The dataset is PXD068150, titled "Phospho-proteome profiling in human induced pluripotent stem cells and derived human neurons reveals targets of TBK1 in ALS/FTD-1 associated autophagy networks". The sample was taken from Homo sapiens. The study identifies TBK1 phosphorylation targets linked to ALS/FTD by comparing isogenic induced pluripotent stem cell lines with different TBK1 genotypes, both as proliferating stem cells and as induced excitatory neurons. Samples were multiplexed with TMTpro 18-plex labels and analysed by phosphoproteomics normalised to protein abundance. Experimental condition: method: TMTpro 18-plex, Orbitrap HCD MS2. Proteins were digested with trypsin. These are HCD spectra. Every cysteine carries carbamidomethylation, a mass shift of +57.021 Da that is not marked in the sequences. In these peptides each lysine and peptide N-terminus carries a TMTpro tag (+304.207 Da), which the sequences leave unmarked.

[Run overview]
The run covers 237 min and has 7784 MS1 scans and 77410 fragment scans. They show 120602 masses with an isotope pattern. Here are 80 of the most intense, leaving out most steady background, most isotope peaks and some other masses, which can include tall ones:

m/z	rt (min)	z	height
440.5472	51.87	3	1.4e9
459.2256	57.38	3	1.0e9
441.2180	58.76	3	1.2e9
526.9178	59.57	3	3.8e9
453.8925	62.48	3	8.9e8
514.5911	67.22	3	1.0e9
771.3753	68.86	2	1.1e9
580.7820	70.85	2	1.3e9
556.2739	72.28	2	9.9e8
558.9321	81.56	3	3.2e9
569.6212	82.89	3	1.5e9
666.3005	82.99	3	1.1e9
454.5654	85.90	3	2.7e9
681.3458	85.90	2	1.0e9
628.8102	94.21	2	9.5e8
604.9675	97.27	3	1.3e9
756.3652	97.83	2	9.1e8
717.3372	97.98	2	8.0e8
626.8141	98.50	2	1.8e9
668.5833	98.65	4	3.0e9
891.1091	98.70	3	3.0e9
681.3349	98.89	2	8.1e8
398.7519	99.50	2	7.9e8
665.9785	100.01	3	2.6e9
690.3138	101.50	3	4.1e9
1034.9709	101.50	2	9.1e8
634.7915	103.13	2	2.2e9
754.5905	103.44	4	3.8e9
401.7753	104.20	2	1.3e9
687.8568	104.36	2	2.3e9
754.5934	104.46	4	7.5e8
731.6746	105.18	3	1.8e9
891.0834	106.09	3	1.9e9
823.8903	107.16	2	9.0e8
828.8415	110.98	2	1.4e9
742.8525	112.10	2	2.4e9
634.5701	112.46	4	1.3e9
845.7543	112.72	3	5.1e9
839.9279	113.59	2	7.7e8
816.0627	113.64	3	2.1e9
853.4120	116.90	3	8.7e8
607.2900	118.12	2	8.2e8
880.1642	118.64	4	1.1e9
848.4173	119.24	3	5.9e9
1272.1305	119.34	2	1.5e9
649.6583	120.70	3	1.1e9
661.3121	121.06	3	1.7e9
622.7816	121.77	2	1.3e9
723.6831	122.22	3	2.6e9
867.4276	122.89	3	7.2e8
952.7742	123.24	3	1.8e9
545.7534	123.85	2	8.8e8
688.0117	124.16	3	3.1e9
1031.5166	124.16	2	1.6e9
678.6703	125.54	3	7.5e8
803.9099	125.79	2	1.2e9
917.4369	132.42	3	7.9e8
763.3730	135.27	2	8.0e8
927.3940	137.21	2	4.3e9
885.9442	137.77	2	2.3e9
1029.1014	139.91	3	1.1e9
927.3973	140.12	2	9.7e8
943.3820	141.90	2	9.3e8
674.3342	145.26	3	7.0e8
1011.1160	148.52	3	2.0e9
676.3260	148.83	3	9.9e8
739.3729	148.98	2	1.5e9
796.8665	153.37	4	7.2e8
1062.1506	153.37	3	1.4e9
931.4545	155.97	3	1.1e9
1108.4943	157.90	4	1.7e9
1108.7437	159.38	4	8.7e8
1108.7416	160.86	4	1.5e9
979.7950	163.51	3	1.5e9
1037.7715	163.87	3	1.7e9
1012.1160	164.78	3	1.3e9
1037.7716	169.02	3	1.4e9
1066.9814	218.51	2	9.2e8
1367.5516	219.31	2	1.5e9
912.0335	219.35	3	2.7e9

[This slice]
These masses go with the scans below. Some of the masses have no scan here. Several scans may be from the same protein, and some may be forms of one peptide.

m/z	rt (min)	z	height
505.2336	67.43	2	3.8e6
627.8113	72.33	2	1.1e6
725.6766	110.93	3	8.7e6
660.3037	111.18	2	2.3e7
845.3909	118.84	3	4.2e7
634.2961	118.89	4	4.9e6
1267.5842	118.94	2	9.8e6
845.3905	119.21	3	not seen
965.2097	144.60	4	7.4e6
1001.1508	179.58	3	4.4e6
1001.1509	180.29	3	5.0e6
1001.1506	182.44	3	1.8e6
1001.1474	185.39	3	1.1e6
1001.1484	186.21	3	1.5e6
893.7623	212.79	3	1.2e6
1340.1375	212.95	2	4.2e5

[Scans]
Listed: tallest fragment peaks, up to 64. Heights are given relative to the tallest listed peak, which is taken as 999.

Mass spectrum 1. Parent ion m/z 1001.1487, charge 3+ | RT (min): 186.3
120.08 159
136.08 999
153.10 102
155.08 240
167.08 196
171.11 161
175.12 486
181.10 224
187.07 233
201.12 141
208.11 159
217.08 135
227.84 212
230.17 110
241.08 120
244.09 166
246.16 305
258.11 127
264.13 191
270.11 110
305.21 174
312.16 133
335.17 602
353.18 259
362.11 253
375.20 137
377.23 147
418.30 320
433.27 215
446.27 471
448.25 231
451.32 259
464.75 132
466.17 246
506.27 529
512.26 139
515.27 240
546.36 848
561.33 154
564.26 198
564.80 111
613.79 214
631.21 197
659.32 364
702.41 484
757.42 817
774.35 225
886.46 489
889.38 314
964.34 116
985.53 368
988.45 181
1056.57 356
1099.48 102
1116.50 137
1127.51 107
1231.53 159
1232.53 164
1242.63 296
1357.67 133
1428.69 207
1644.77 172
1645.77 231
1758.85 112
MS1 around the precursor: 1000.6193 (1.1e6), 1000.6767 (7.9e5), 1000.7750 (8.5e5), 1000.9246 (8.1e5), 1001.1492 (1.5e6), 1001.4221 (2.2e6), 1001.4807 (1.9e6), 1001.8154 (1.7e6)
Leading candidate: IQSS[Phospho]PM[Oxidation]TVISEGEGEAVEPVDSIAR
How sure: 0.80
Close rivals: IQS[Phospho]SPM[Oxidation]TVISEGEGEAVEPVDSIAR 0.20
Source protein: NHS-like protein 1 (NHSL1, Q5SYE7)
Interpreted peaks for the first candidate: 175.12 [y1], 244.09 [int(GEG)], 246.16 [y2], 258.11 [int(GEA)], 305.21 [tag ion], 312.16 [int(PVD)], 418.30 [b1], 446.27 [y4], 546.36 [b2], 702.41 [b4-H3PO4], 757.42 [y7], 886.46 [y8], 985.53 [y9], 1056.57 [y10], 1127.51 [b7-H2O], 1242.63 [y12], 1357.67 [b9], 1428.69 [y14], 1644.77 [y16], 1645.77 [y16 isotope]

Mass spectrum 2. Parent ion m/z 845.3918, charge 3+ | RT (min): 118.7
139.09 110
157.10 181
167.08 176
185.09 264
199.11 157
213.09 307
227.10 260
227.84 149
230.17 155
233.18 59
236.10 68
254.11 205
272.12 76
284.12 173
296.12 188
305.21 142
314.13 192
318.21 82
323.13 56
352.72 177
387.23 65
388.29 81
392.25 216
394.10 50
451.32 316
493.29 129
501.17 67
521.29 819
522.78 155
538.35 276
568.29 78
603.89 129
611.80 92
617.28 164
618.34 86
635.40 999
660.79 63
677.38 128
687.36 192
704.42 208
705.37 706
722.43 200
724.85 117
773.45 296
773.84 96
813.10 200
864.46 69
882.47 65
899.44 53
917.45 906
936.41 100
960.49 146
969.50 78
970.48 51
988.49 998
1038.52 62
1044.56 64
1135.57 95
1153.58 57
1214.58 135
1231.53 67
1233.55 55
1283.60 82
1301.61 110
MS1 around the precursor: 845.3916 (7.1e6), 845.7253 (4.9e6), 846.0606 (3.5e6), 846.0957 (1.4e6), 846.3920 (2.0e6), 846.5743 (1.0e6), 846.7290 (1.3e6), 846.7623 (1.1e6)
Leading candidate: SEPSPDAPESPS[Phospho]SCSPSK
How sure: 0.85
Close rivals: SEPSPDAPESPSS[Phospho]CSPSK 0.10
Source protein: NHS-like protein 1 (NHSL1, Q5SYE7)
Interpreted peaks for the first candidate: 157.10 [int(PS-CO)], 167.08 [int(PS-H2O)], 185.09 [int(PS)], 199.11 [int(EP-CO)], 213.09 [int(PD)], 227.10 [int(EP)], 254.11 [int(SPS-H2O)], 272.12 [int(SPS)], 284.12 [int(PDA)], 296.12 [int(EPS-H2O)], 305.21 [tag ion], 314.13 [int(EPS)], 318.21 [y3++], 352.72 [y4-H2O++], 392.25 [b1], 451.32 [y1], 493.29 [a2], 521.29 [b2], 538.35 [y2], 568.29 [y8-H3PO4++], 611.80 [y9-H3PO4++], 617.28 [y8++], 618.34 [b3], 635.40 [y3], 660.79 [y9++], 677.38 [a4], 687.36 [b4-H2O], 704.42 [y4-H2O], 705.37 [b4], 722.43 [y4], 724.85 [y11-H3PO4++], 773.84 [y11++], 864.46 [y5-H2O], 882.47 [y5], 899.44 [b6-H2O], 917.45 [b6], 960.49 [a7], 969.50 [y6], 970.48 [b7-H2O], 988.49 [b7], 1038.52 [y7-H3PO4], 1135.57 [y8-H3PO4], 1214.58 [b9], 1233.55 [y8], 1283.60 [b10-H2O], 1301.61 [b10]

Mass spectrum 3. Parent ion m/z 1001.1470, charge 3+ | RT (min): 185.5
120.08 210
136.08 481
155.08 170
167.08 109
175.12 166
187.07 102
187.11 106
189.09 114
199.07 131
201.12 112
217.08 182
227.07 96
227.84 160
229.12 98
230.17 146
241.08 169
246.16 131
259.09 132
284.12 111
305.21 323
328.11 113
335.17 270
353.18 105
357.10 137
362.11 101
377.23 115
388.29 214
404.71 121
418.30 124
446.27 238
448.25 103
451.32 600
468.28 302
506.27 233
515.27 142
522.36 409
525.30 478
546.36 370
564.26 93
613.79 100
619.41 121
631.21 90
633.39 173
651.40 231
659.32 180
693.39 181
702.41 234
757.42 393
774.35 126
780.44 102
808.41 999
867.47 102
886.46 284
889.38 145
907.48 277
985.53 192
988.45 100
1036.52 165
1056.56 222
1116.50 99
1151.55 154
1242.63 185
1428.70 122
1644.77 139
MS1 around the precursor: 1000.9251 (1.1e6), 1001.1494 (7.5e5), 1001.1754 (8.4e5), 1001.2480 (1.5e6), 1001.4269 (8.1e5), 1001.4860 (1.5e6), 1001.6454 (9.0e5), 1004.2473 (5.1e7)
Leading candidate: IQSS[Phospho]PM[Oxidation]TVISEGEGEAVEPVDSIAR
How sure: 0.90
Close rivals: IQSSPM[Oxidation]T[Phospho]VISEGEGEAVEPVDSIAR 0.05
Source protein: NHS-like protein 1 (NHSL1, Q5SYE7)
Interpreted peaks for the first candidate: 175.12 [y1], 246.16 [y2], 305.21 [tag ion], 418.30 [b1], 446.27 [y4], 546.36 [b2], 633.39 [b3], 702.41 [b4-H3PO4], 757.42 [y7], 886.46 [y8], 985.53 [y9], 1056.56 [y10], 1242.63 [y12], 1428.70 [y14], 1644.77 [y16]

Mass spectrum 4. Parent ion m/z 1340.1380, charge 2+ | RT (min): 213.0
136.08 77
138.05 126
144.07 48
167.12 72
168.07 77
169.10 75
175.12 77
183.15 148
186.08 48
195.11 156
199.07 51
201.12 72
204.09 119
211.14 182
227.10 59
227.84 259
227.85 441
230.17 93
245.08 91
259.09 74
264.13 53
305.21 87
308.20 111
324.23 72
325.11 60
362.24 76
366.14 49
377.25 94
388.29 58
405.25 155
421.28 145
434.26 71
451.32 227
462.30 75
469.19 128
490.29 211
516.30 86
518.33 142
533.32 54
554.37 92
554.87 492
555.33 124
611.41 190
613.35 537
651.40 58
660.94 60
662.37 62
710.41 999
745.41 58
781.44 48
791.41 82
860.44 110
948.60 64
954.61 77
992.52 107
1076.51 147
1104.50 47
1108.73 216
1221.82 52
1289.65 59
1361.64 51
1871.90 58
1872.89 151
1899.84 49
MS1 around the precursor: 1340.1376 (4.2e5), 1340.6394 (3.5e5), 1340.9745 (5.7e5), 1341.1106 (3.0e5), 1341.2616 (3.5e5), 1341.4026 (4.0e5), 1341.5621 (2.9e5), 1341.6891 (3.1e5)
Leading candidate: GQPASDTDGLDS[Phospho]VEAAAPPPILSS
How sure: 0.90
Source protein: eIF-2-alpha kinase GCN2 (EIF2AK4, Q9P2K8)
Interpreted peaks: 305.21 [tag ion], 308.20 [int(PPI)], 324.23 [int(PIL)], 362.24 [b1], 405.25 [int(PPPI)], 421.28 [int(PPIL)], 462.30 [a2], 490.29 [b2], 516.30 [y5], 518.33 [int(PPPIL)], 613.35 [y6], 710.41 [y7], 745.41 [b5], 781.44 [y8], 860.44 [b6], 1076.51 [b8], 1361.64 [b11], 1871.90 [b17-H3PO4]

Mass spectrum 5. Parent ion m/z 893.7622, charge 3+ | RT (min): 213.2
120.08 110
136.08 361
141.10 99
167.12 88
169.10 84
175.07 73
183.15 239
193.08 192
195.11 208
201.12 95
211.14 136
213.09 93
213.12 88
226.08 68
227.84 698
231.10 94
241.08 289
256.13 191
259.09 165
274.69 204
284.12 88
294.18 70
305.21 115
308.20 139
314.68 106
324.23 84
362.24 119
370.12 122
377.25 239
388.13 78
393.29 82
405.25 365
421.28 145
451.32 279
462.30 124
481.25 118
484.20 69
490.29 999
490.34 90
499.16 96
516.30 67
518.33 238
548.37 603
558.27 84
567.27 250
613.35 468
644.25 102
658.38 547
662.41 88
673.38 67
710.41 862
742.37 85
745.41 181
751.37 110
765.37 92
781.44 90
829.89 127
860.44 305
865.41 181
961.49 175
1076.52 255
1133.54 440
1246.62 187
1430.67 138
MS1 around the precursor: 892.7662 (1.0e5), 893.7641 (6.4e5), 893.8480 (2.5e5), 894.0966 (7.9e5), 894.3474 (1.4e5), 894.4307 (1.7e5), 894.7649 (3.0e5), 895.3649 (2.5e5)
The same neutral mass as scan 4, in a different charge state and at about the same time. The peaks in common include that scan's b2, b5, b6, b8, y5, y6, y7 and y8.
Leading candidate: GQPASDTDGLDS[Phospho]VEAAAPPPILSS
How sure: 0.99
Source protein: eIF-2-alpha kinase GCN2 (EIF2AK4, Q9P2K8)
Interpreted peaks: 141.10 [int(PA-CO)], 167.12 [int(PP-CO)], 169.10 [int(PA)], 175.07 [y2-H2O], 183.15 [int(PI-CO)], 193.08 [y2], 195.11 [int(PP)], 201.12 [int(LS)], 211.14 [int(PI)], 256.13 [int(PAS)], 305.21 [tag ion], 308.20 [int(PPI)], 324.23 [int(PIL)], 362.24 [b1], 405.25 [int(PPPI)], 421.28 [int(PPIL)], 462.30 [a2], 490.29 [b2], 516.30 [y5], 518.33 [int(PPPIL)], 613.35 [y6], 658.38 [b4], 710.41 [y7], 745.41 [b5], 781.44 [y8], 860.44 [b6], 961.49 [b7], 1076.52 [b8], 1133.54 [b9], 1246.62 [b10], 1430.67 [b12-H3PO4]

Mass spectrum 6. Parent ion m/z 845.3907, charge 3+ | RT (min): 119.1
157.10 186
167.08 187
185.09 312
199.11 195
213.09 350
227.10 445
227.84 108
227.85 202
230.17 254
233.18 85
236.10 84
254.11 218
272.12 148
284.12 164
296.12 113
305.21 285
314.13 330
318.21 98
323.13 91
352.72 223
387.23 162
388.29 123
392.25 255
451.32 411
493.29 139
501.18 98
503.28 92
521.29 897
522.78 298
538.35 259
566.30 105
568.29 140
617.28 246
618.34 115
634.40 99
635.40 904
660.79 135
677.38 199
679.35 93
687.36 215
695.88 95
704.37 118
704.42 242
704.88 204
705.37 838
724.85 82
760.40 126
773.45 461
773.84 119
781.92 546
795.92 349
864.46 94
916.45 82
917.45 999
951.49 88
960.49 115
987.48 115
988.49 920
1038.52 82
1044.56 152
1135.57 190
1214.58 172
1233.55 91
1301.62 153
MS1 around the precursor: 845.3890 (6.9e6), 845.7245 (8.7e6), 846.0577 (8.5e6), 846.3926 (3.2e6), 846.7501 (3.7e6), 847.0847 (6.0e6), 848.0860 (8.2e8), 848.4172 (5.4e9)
Same precursor as scan 2 and at about the same time. A modification may sit on another residue here, which would move the fragments between the two sites. Shared peaks include scan 2's y1, y2, y3, y3++, y8, y8++, y9++ and y11++.
Leading candidate: SEPSPDAPESPSSCS[Phospho]PSK
How sure: 0.99
Source protein: NHS-like protein 1 (NHSL1, Q5SYE7)
Interpreted peaks: 157.10 [int(PS-CO)], 167.08 [int(PS-H2O)], 185.09 [int(PS)], 199.11 [int(EP-CO)], 213.09 [int(PD)], 227.10 [int(EP)], 254.11 [int(SPS-H2O)], 272.12 [int(SPS)], 284.12 [int(PDA)], 296.12 [int(EPS-H2O)], 305.21 [tag ion], 314.13 [int(EPS)], 318.21 [y3++], 352.72 [y4-H3PO4++], 392.25 [b1], 451.32 [y1], 493.29 [a2], 503.28 [b2-H2O], 521.29 [b2], 538.35 [y2], 568.29 [y8-H3PO4++], 617.28 [y8++], 618.34 [b3], 635.40 [y3], 660.79 [y9++], 677.38 [a4], 687.36 [b4-H2O], 704.42 [y4-H3PO4], 705.37 [b4], 724.85 [y11-H3PO4++], 773.84 [y11++], 864.46 [y5-H3PO4], 917.45 [b6], 951.49 [y6-H3PO4], 960.49 [a7], 988.49 [b7], 1038.52 [y7-H3PO4], 1135.57 [y8-H3PO4], 1214.58 [b9], 1233.55 [y8], 1301.62 [b10]

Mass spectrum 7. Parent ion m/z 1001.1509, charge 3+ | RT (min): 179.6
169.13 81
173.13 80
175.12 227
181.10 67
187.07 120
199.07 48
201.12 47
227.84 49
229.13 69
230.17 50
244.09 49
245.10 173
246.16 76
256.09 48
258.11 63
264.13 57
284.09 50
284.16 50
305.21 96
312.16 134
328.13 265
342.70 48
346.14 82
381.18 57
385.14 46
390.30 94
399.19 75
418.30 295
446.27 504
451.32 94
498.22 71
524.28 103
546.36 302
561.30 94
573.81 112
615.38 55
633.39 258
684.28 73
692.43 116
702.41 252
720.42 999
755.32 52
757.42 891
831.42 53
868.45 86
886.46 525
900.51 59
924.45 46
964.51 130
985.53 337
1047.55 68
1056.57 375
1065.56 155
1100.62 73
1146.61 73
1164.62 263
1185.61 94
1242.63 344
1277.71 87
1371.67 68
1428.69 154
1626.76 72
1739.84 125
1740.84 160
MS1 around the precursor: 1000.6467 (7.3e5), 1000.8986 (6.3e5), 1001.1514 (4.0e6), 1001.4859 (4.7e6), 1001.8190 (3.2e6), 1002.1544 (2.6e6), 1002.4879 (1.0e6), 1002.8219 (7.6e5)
Same precursor as scan 3, but 6 min earlier. A modification may sit on another residue here, which would move the fragments between the two sites. The peaks in common include scan 3's y2, y4, y7, y8, y9, y10, y12 and y14.
Leading candidate: IQSSPM[Oxidation]TVIS[Phospho]EGEGEAVEPVDSIAR
How sure: 0.99
Source protein: NHS-like protein 1 (NHSL1, Q5SYE7)
Interpreted peaks: 173.13 [int(TV-CO)], 175.12 [y1], 187.07 [int(EG)], 201.12 [int(TV)], 229.13 [y2-NH3], 244.09 [int(GEG)], 245.10 [int(PM[Oxidation])], 246.16 [y2], 258.11 [int(GEA)], 305.21 [tag ion], 312.16 [int(PVD)], 328.13 [int(PM[Oxidation]T-H2O)], 346.14 [int(PM[Oxidation]T)], 390.30 [a1], 399.19 [int(PVDS)], 418.30 [b1], 446.27 [y4], 546.36 [b2], 561.30 [y5], 615.38 [b3-H2O], 633.39 [b3], 692.43 [a4], 702.41 [b4-H2O], 720.42 [b4], 757.42 [y7], 868.45 [y8-H2O], 886.46 [y8], 900.51 [b6-CH4SO], 964.51 [b6], 985.53 [y9], 1047.55 [b7-H2O], 1056.57 [y10], 1065.56 [b7], 1100.62 [b8-CH4SO], 1146.61 [b8-H2O], 1164.62 [b8], 1185.61 [y11], 1242.63 [y12], 1277.71 [b9], 1371.67 [y13], 1428.69 [y14], 1626.76 [y16-H3PO4], 1739.84 [y17-H3PO4], 1740.84 [y17-H3PO4 isotope]

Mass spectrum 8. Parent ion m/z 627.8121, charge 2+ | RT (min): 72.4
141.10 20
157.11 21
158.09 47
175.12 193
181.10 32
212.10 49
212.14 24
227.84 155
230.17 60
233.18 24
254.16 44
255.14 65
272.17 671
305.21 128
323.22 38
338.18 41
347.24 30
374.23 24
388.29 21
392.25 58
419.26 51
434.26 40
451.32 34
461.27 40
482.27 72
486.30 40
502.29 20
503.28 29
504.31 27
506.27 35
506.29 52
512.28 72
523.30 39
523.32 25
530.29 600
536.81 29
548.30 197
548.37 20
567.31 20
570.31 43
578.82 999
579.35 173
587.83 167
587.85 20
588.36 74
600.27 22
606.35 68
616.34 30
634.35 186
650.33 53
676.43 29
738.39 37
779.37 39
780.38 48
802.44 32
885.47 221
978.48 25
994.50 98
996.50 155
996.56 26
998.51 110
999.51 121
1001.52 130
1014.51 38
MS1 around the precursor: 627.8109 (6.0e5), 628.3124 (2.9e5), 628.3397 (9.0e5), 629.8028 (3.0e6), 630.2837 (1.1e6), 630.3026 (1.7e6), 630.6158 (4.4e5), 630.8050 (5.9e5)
Leading candidate: NSQPAT[Phospho]PR
How sure: 0.99
Source protein: Sterol 26-hydroxylase, mitochondrial (CYP27A1, Q02318)
Interpreted peaks: 157.11 [y1-H2O], 158.09 [y1-NH3], 175.12 [y1], 254.16 [y2-H2O], 255.14 [y2-NH3], 272.17 [y2], 305.21 [tag ion], 419.26 [b1], 506.29 [b2], 523.30 [y5-H3PO4], 578.82 [prec-H3PO4++], 606.35 [a3], 616.34 [b3-H2O], 634.35 [b3], 738.39 [y7-H3PO4], 802.44 [b5], 885.47 [b6-H3PO4]

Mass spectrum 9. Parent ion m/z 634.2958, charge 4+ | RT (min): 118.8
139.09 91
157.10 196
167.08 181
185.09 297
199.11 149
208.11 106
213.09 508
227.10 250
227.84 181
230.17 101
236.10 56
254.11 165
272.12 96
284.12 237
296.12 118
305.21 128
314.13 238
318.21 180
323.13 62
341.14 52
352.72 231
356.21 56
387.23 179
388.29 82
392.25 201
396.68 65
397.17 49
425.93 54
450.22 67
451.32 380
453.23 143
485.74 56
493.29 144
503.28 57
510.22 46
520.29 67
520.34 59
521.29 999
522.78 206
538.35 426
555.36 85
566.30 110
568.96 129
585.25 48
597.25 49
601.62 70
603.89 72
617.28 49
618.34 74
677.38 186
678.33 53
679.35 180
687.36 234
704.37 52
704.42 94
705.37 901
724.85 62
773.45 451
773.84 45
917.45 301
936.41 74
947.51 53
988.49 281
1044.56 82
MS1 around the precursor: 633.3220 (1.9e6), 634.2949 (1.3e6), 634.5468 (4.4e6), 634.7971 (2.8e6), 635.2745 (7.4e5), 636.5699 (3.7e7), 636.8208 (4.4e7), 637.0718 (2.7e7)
Same neutral mass as scan 2, in a different charge state and at about the same time. A modification may sit on another residue here, which would move the fragments between the two sites. The peaks in common include that scan's b4, b6, b7, y1, y2, y3++, y8++ and y11++.
Leading candidate: SEPSPDAPESPSSCS[Phospho]PSK
How sure: 0.95
Source protein: NHS-like protein 1 (NHSL1, Q5SYE7)
Interpreted peaks: 157.10 [int(PS-CO)], 167.08 [int(PS-H2O)], 185.09 [int(PS)], 199.11 [int(EP-CO)], 213.09 [int(PD)], 227.10 [int(EP)], 254.11 [int(SPS-H2O)], 272.12 [int(SPS)], 284.12 [int(PDA)], 296.12 [int(EPS-H2O)], 305.21 [tag ion], 314.13 [int(EPS)], 318.21 [y3++], 352.72 [y4-H3PO4++], 392.25 [b1], 397.17 [int(PSPD)], 451.32 [y1], 493.29 [a2], 503.28 [b2-H2O], 510.22 [int(PDAPE)], 520.34 [y2-H2O], 521.29 [b2], 538.35 [y2], 585.25 [int(PESPSS)], 597.25 [int(PDAPES)], 617.28 [y8++], 618.34 [b3], 677.38 [a4], 687.36 [b4-H2O], 704.42 [y4-H3PO4], 705.37 [b4], 724.85 [y11-H3PO4++], 773.84 [y11++], 917.45 [b6], 988.49 [b7]

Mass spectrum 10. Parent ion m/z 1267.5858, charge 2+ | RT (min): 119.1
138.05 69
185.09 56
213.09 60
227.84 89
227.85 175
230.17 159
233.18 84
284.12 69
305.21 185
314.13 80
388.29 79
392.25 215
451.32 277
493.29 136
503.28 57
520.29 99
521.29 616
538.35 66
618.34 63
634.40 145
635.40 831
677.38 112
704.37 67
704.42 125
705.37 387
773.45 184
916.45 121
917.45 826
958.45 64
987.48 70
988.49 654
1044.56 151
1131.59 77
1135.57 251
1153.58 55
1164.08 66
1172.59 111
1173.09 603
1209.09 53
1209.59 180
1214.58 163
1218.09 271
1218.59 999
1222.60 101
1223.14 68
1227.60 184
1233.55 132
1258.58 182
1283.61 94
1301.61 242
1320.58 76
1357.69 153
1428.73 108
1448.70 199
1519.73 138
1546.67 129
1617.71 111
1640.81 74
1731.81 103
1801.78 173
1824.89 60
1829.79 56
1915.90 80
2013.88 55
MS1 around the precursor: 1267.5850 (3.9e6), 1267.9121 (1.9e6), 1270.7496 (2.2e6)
The same neutral mass as scan 9, at another charge and at about the same time. Shared peaks include scan 9's b1, b2, b3, b4, b6, b7, y1 and y2.
Leading candidate: SEPSPDAPESPSSCS[Phospho]PSK
How sure: 0.98
Source protein: NHS-like protein 1 (NHSL1, Q5SYE7)
Interpreted peaks: 185.09 [int(PS)], 213.09 [int(PD)], 284.12 [int(PDA)], 305.21 [tag ion], 314.13 [int(EPS)], 392.25 [b1], 451.32 [y1], 493.29 [a2], 503.28 [b2-H2O], 521.29 [b2], 538.35 [y2], 618.34 [b3], 635.40 [y3], 677.38 [a4], 704.42 [y4-H3PO4], 705.37 [b4], 917.45 [b6], 958.45 [y16-H3PO4++], 988.49 [b7], 1135.57 [y8-H3PO4], 1214.58 [b9], 1218.59 [prec-H3PO4++], 1222.60 [y9-H3PO4], 1233.55 [y8], 1258.58 [prec-H2O++], 1283.61 [b10-H2O], 1301.61 [b10], 1320.58 [y9], 1448.70 [y11-H3PO4], 1519.73 [y12-H3PO4], 1546.67 [y11], 1617.71 [y12], 1731.81 [y14-H3PO4], 1801.78 [b15-H3PO4], 1829.79 [y14], 1915.90 [y16-H3PO4], 2013.88 [y16]

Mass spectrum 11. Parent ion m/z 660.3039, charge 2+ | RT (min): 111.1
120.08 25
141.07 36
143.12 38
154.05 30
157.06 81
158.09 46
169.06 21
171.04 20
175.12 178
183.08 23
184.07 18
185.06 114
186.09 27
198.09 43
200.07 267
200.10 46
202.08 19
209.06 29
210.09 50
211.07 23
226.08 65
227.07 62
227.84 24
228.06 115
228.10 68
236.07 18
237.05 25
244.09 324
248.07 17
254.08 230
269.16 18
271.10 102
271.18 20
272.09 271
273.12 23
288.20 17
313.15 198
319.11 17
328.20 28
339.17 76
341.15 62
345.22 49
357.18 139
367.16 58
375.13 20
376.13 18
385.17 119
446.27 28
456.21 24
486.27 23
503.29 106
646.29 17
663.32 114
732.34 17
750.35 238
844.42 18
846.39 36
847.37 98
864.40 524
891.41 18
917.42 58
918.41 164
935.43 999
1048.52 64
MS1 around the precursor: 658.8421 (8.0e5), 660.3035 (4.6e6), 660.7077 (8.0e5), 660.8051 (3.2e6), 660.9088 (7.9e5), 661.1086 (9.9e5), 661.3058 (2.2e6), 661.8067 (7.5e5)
Leading candidate: no confident match

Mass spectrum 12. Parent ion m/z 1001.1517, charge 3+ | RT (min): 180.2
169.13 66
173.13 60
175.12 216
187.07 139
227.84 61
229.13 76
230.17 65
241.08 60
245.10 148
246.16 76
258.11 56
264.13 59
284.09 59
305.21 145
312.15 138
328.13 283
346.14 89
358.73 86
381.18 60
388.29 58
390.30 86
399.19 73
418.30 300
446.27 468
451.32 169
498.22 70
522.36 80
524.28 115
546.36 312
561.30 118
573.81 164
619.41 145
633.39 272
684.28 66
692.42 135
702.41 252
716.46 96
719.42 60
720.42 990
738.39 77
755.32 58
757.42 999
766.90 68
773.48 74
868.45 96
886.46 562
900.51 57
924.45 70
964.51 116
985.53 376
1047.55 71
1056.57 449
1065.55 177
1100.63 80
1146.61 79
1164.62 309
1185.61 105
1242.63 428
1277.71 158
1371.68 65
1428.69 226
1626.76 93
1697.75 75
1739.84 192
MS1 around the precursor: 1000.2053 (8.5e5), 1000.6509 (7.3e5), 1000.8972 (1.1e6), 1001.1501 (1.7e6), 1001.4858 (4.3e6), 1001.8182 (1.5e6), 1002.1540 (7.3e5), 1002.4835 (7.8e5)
Same precursor as scan 7. Shared peaks include scan 7's y7, y8, y9, y10, y11, y12, y13 and y14.
Leading candidate: IQSSPM[Oxidation]TVIS[Phospho]EGEGEAVEPVDSIAR
How sure: 0.99
Source protein: NHS-like protein 1 (NHSL1, Q5SYE7)
Interpreted peaks: 175.12 [y1], 187.07 [int(EG)], 229.13 [y2-NH3], 245.10 [int(PM[Oxidation])], 246.16 [y2], 258.11 [int(GEA)], 305.21 [tag ion], 312.15 [int(PVD)], 328.13 [int(PM[Oxidation]T-H2O)], 346.14 [int(PM[Oxidation]T)], 390.30 [a1], 399.19 [int(PVDS)], 418.30 [b1], 446.27 [y4], 546.36 [b2], 561.30 [y5], 633.39 [b3], 692.42 [a4], 702.41 [b4-H2O], 720.42 [b4], 757.42 [y7], 868.45 [y8-H2O], 886.46 [y8], 900.51 [b6-CH4SO], 964.51 [b6], 985.53 [y9], 1047.55 [b7-H2O], 1056.57 [y10], 1065.55 [b7], 1100.63 [b8-CH4SO], 1146.61 [b8-H2O], 1164.62 [b8], 1185.61 [y11], 1242.63 [y12], 1277.71 [b9], 1371.68 [y13], 1428.69 [y14], 1626.76 [y16-H3PO4], 1739.84 [y17-H3PO4]

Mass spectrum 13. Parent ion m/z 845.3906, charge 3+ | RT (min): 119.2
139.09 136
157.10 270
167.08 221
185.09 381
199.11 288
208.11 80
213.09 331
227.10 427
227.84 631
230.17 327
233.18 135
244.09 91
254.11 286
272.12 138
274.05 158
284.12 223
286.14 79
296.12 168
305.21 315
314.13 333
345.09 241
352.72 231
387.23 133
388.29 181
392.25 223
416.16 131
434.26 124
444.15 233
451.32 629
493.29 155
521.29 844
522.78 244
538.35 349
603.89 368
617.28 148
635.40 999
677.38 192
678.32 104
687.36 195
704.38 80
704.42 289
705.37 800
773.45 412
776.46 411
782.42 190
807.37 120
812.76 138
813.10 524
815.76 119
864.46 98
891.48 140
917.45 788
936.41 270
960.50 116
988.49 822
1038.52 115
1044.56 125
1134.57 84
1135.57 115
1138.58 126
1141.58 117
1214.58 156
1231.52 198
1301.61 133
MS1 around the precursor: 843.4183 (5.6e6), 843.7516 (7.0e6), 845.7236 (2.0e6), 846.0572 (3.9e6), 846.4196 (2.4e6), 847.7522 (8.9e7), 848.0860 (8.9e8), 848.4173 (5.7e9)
Same precursor as scan 6 and at about the same time. The peaks in common include scan 6's b6, b7, b9, b10, y1, y2, y3 and y8++.
Leading candidate: SEPSPDAPESPSSCS[Phospho]PSK
How sure: 0.98
Source protein: NHS-like protein 1 (NHSL1, Q5SYE7)
Interpreted peaks: 157.10 [int(PS-CO)], 167.08 [int(PS-H2O)], 185.09 [int(PS)], 199.11 [int(EP-CO)], 213.09 [int(PD)], 227.10 [int(EP)], 254.11 [int(SPS-H2O)], 272.12 [int(SPS)], 284.12 [int(PDA)], 296.12 [int(EPS-H2O)], 305.21 [tag ion], 314.13 [int(EPS)], 352.72 [y4-H3PO4++], 392.25 [b1], 451.32 [y1], 493.29 [a2], 521.29 [b2], 538.35 [y2], 617.28 [y8++], 635.40 [y3], 677.38 [a4], 687.36 [b4-H2O], 704.42 [y4-H3PO4], 705.37 [b4], 864.46 [y5-H3PO4], 917.45 [b6], 960.50 [a7], 988.49 [b7], 1038.52 [y7-H3PO4], 1135.57 [y8-H3PO4], 1214.58 [b9], 1301.61 [b10]

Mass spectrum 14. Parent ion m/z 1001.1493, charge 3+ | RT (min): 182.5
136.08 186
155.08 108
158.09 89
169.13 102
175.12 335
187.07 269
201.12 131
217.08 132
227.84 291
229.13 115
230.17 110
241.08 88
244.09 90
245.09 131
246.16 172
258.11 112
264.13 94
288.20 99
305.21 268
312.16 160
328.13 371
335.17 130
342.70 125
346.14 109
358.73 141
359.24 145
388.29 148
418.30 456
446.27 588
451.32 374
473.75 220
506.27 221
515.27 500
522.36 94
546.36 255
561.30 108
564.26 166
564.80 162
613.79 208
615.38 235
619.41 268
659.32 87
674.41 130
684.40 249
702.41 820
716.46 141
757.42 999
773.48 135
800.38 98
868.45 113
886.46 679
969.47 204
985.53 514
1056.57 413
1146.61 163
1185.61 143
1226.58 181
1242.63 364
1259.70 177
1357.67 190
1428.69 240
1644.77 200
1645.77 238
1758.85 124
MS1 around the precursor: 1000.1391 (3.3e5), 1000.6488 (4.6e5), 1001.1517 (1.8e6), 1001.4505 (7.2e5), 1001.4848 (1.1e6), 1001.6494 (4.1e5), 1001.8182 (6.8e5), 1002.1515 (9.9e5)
Same precursor as scan 7, but 3 min later. A modification may sit on another residue here, which would move the fragments between the two sites. Recurring here: that scan's y5, y7, y8, y9, y10, y11, y12 and y14.
Leading candidate: IQSS[Phospho]PM[Oxidation]TVISEGEGEAVEPVDSIAR
How sure: 0.55
Close rivals: IQS[Phospho]SPM[Oxidation]TVISEGEGEAVEPVDSIAR 0.45
Source protein: NHS-like protein 1 (NHSL1, Q5SYE7)
Interpreted peaks for the first candidate: 158.09 [y1-NH3], 175.12 [y1], 187.07 [int(EG)], 201.12 [int(TV)], 217.08 [int(SE)], 229.13 [y2-NH3], 244.09 [int(GEG)], 245.09 [int(PM[Oxidation])], 246.16 [y2], 258.11 [int(GEA)], 305.21 [tag ion], 312.16 [int(PVD)], 328.13 [int(PM[Oxidation]T-H2O)], 346.14 [int(PM[Oxidation]T)], 359.24 [y3], 418.30 [b1], 446.27 [y4], 546.36 [b2], 561.30 [y5], 615.38 [b3-H2O], 702.41 [b4-H3PO4], 757.42 [y7], 800.38 [b4], 868.45 [y8-H2O], 886.46 [y8], 985.53 [y9], 1056.57 [y10], 1146.61 [b8-H3PO4], 1185.61 [y11], 1226.58 [b8-H2O], 1242.63 [y12], 1259.70 [b9-H3PO4], 1357.67 [b9], 1428.69 [y14], 1644.77 [y16], 1645.77 [y16 isotope]

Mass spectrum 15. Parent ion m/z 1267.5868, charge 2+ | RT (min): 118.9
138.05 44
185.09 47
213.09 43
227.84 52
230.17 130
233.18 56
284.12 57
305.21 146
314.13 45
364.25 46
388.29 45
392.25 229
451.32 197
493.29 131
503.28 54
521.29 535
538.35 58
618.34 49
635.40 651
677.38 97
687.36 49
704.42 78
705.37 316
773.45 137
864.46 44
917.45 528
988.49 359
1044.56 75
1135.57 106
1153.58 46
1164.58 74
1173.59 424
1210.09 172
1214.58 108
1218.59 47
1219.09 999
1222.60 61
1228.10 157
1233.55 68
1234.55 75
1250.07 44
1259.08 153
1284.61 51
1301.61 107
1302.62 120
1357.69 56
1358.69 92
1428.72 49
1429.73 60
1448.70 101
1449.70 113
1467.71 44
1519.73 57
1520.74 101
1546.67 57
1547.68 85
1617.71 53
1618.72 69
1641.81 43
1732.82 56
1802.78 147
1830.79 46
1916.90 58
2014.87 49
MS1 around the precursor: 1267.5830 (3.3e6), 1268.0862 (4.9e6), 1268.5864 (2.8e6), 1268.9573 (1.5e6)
Same precursor as scan 10 and at about the same time. Shared peaks include that scan's b9, b10, y1, y2, y3, y8, y11 and y12.
Leading candidate: SEPSPDAPESPSSCS[Phospho]PSK
How sure: 0.98
Source protein: NHS-like protein 1 (NHSL1, Q5SYE7)
Interpreted peaks: 185.09 [int(PS)], 213.09 [int(PD)], 284.12 [int(PDA)], 305.21 [tag ion], 314.13 [int(EPS)], 364.25 [a1], 392.25 [b1], 451.32 [y1], 493.29 [a2], 503.28 [b2-H2O], 521.29 [b2], 538.35 [y2], 618.34 [b3], 635.40 [y3], 677.38 [a4], 687.36 [b4-H2O], 704.42 [y4-H3PO4], 705.37 [b4], 864.46 [y5-H3PO4], 917.45 [b6], 988.49 [b7], 1135.57 [y8-H3PO4], 1214.58 [b9], 1218.59 [prec-H3PO4++], 1222.60 [y9-H3PO4], 1233.55 [y8], 1234.55 [y8 isotope], 1259.08 [prec-NH3++], 1301.61 [b10], 1302.62 [b10 isotope], 1448.70 [y11-H3PO4], 1449.70 [y11-H3PO4 isotope], 1519.73 [y12-H3PO4], 1520.74 [y12-H3PO4 isotope], 1546.67 [y11], 1547.68 [y11 isotope], 1617.71 [y12], 1618.72 [y12 isotope]

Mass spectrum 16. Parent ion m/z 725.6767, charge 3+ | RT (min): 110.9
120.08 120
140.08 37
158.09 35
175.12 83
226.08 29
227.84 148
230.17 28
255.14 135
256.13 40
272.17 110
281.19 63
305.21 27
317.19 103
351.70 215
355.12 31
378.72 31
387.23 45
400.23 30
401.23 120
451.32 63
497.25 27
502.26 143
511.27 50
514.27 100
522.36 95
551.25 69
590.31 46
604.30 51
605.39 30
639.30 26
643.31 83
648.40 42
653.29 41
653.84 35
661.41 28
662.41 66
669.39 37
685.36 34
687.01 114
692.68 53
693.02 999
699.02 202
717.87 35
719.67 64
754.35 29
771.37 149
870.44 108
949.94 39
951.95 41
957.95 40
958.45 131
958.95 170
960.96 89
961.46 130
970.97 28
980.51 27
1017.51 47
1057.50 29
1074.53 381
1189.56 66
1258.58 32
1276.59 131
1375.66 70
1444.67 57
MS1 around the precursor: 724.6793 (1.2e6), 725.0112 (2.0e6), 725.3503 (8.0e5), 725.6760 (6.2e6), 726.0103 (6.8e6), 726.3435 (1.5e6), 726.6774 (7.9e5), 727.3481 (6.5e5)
Leading candidate: GRDS[Phospho]VSDGFVQENQPR
How sure: 0.99
Source protein: Serine/threonine-protein kinase Nek4 (NEK4, P51957)
Interpreted peaks: 120.08 [immonium F], 158.09 [y1-NH3], 175.12 [y1], 255.14 [y2-NH3], 272.17 [y2], 305.21 [tag ion], 317.19 [b3++], 351.70 [b4-H3PO4++], 400.23 [y3], 401.23 [b5-H3PO4++], 497.25 [y4-NH3], 502.26 [b7-H3PO4++], 514.27 [y4], 551.25 [b7++], 604.30 [b9-H3PO4++], 643.31 [y5], 653.29 [b9++], 653.84 [b10-H3PO4++], 693.02 [prec-H3PO4+++], 717.87 [b11-H3PO4++], 719.67 [prec-H2O+++], 754.35 [y6-NH3], 771.37 [y6], 870.44 [y7], 1017.51 [y8], 1057.50 [y9-NH3], 1074.53 [y9], 1189.56 [y10], 1258.58 [y11-H2O], 1276.59 [y11], 1375.66 [y12], 1444.67 [y13-H3PO4]

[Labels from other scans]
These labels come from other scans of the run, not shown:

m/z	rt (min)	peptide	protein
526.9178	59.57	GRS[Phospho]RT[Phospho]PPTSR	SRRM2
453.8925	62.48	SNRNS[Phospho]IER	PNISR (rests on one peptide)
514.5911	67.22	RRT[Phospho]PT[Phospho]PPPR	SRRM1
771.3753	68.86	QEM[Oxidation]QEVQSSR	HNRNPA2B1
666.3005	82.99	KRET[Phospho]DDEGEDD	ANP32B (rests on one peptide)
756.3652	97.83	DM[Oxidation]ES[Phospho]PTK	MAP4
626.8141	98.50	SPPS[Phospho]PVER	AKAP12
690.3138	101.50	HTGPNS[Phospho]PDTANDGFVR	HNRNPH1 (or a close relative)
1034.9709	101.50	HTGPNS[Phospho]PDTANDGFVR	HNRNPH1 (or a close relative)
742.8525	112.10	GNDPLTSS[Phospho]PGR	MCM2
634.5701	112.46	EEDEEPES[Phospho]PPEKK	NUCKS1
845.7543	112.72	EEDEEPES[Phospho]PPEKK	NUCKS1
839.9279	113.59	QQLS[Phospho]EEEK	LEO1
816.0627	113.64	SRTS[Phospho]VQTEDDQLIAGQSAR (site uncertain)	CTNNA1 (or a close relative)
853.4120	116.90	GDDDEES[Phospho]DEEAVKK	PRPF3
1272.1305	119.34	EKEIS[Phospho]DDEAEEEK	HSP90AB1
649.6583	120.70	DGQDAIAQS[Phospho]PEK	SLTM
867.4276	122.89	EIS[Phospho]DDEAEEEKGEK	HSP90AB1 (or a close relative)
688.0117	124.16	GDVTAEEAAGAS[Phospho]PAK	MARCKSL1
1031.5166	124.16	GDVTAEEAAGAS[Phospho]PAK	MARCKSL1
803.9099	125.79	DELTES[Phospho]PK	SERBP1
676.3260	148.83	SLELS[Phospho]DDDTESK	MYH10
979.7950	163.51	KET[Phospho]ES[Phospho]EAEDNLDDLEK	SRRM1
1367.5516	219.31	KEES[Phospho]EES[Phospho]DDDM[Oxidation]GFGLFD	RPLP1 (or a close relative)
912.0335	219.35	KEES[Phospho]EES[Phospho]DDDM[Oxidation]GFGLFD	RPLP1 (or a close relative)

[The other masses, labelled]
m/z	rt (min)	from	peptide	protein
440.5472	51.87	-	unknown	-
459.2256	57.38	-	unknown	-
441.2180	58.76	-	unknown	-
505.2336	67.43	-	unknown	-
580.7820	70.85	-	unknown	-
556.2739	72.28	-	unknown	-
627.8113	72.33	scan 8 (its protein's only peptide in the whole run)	NSQPAT[Phospho]PR	CYP27A1 (rests on one peptide)
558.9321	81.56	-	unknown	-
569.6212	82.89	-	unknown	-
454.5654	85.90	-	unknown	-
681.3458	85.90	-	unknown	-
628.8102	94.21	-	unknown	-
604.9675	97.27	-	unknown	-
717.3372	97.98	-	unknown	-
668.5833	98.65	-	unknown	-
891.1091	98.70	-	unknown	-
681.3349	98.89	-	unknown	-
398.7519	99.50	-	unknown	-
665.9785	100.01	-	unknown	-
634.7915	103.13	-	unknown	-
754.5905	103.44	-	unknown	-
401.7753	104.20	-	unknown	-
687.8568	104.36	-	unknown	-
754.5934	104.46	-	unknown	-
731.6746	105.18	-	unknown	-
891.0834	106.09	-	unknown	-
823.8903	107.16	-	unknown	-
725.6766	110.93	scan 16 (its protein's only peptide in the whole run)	GRDS[Phospho]VSDGFVQENQPR	NEK4 (rests on one peptide)
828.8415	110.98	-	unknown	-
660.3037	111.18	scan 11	unknown	-
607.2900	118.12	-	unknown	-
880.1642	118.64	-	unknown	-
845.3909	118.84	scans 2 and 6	SEPSPDAPESPSSCS[Phospho]PSK	NHSL1
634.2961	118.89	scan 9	SEPSPDAPESPSSCS[Phospho]PSK	NHSL1
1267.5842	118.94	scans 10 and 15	SEPSPDAPESPSSCS[Phospho]PSK	NHSL1
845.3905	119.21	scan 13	SEPSPDAPESPSSCS[Phospho]PSK	NHSL1
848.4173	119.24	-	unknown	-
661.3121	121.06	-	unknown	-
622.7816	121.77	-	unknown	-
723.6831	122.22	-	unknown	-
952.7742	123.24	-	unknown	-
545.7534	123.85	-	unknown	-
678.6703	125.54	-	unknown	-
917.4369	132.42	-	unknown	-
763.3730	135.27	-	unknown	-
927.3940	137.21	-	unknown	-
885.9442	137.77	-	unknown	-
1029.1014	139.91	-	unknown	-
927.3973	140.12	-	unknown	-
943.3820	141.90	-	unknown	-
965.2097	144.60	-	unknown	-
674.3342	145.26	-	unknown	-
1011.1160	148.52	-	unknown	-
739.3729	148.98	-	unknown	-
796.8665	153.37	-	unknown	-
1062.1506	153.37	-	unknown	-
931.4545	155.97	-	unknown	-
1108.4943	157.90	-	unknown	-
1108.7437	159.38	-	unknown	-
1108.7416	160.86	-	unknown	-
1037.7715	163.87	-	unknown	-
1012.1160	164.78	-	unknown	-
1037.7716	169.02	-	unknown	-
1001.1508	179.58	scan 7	IQSSPM[Oxidation]TVIS[Phospho]EGEGEAVEPVDSIAR	NHSL1
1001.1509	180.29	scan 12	IQSSPM[Oxidation]TVIS[Phospho]EGEGEAVEPVDSIAR	NHSL1
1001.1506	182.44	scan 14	IQSS[Phospho]PM[Oxidation]TVISEGEGEAVEPVDSIAR (site uncertain)	NHSL1
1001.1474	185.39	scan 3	IQSS[Phospho]PM[Oxidation]TVISEGEGEAVEPVDSIAR (site uncertain)	NHSL1
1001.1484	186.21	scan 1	IQSS[Phospho]PM[Oxidation]TVISEGEGEAVEPVDSIAR (site uncertain)	NHSL1
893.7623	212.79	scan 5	GQPASDTDGLDS[Phospho]VEAAAPPPILSS	EIF2AK4
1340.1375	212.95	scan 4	GQPASDTDGLDS[Phospho]VEAAAPPPILSS	EIF2AK4
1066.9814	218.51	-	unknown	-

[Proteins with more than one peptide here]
- Scans 1, 2, 3, 6, 7, 9, 10, 12, 13, 14 and 15: 2 peptides of NHS-like protein 1 (NHSL1, Q5SYE7). These scans cover residues 1458-1475 and 1521-1545 of its 1610 residues.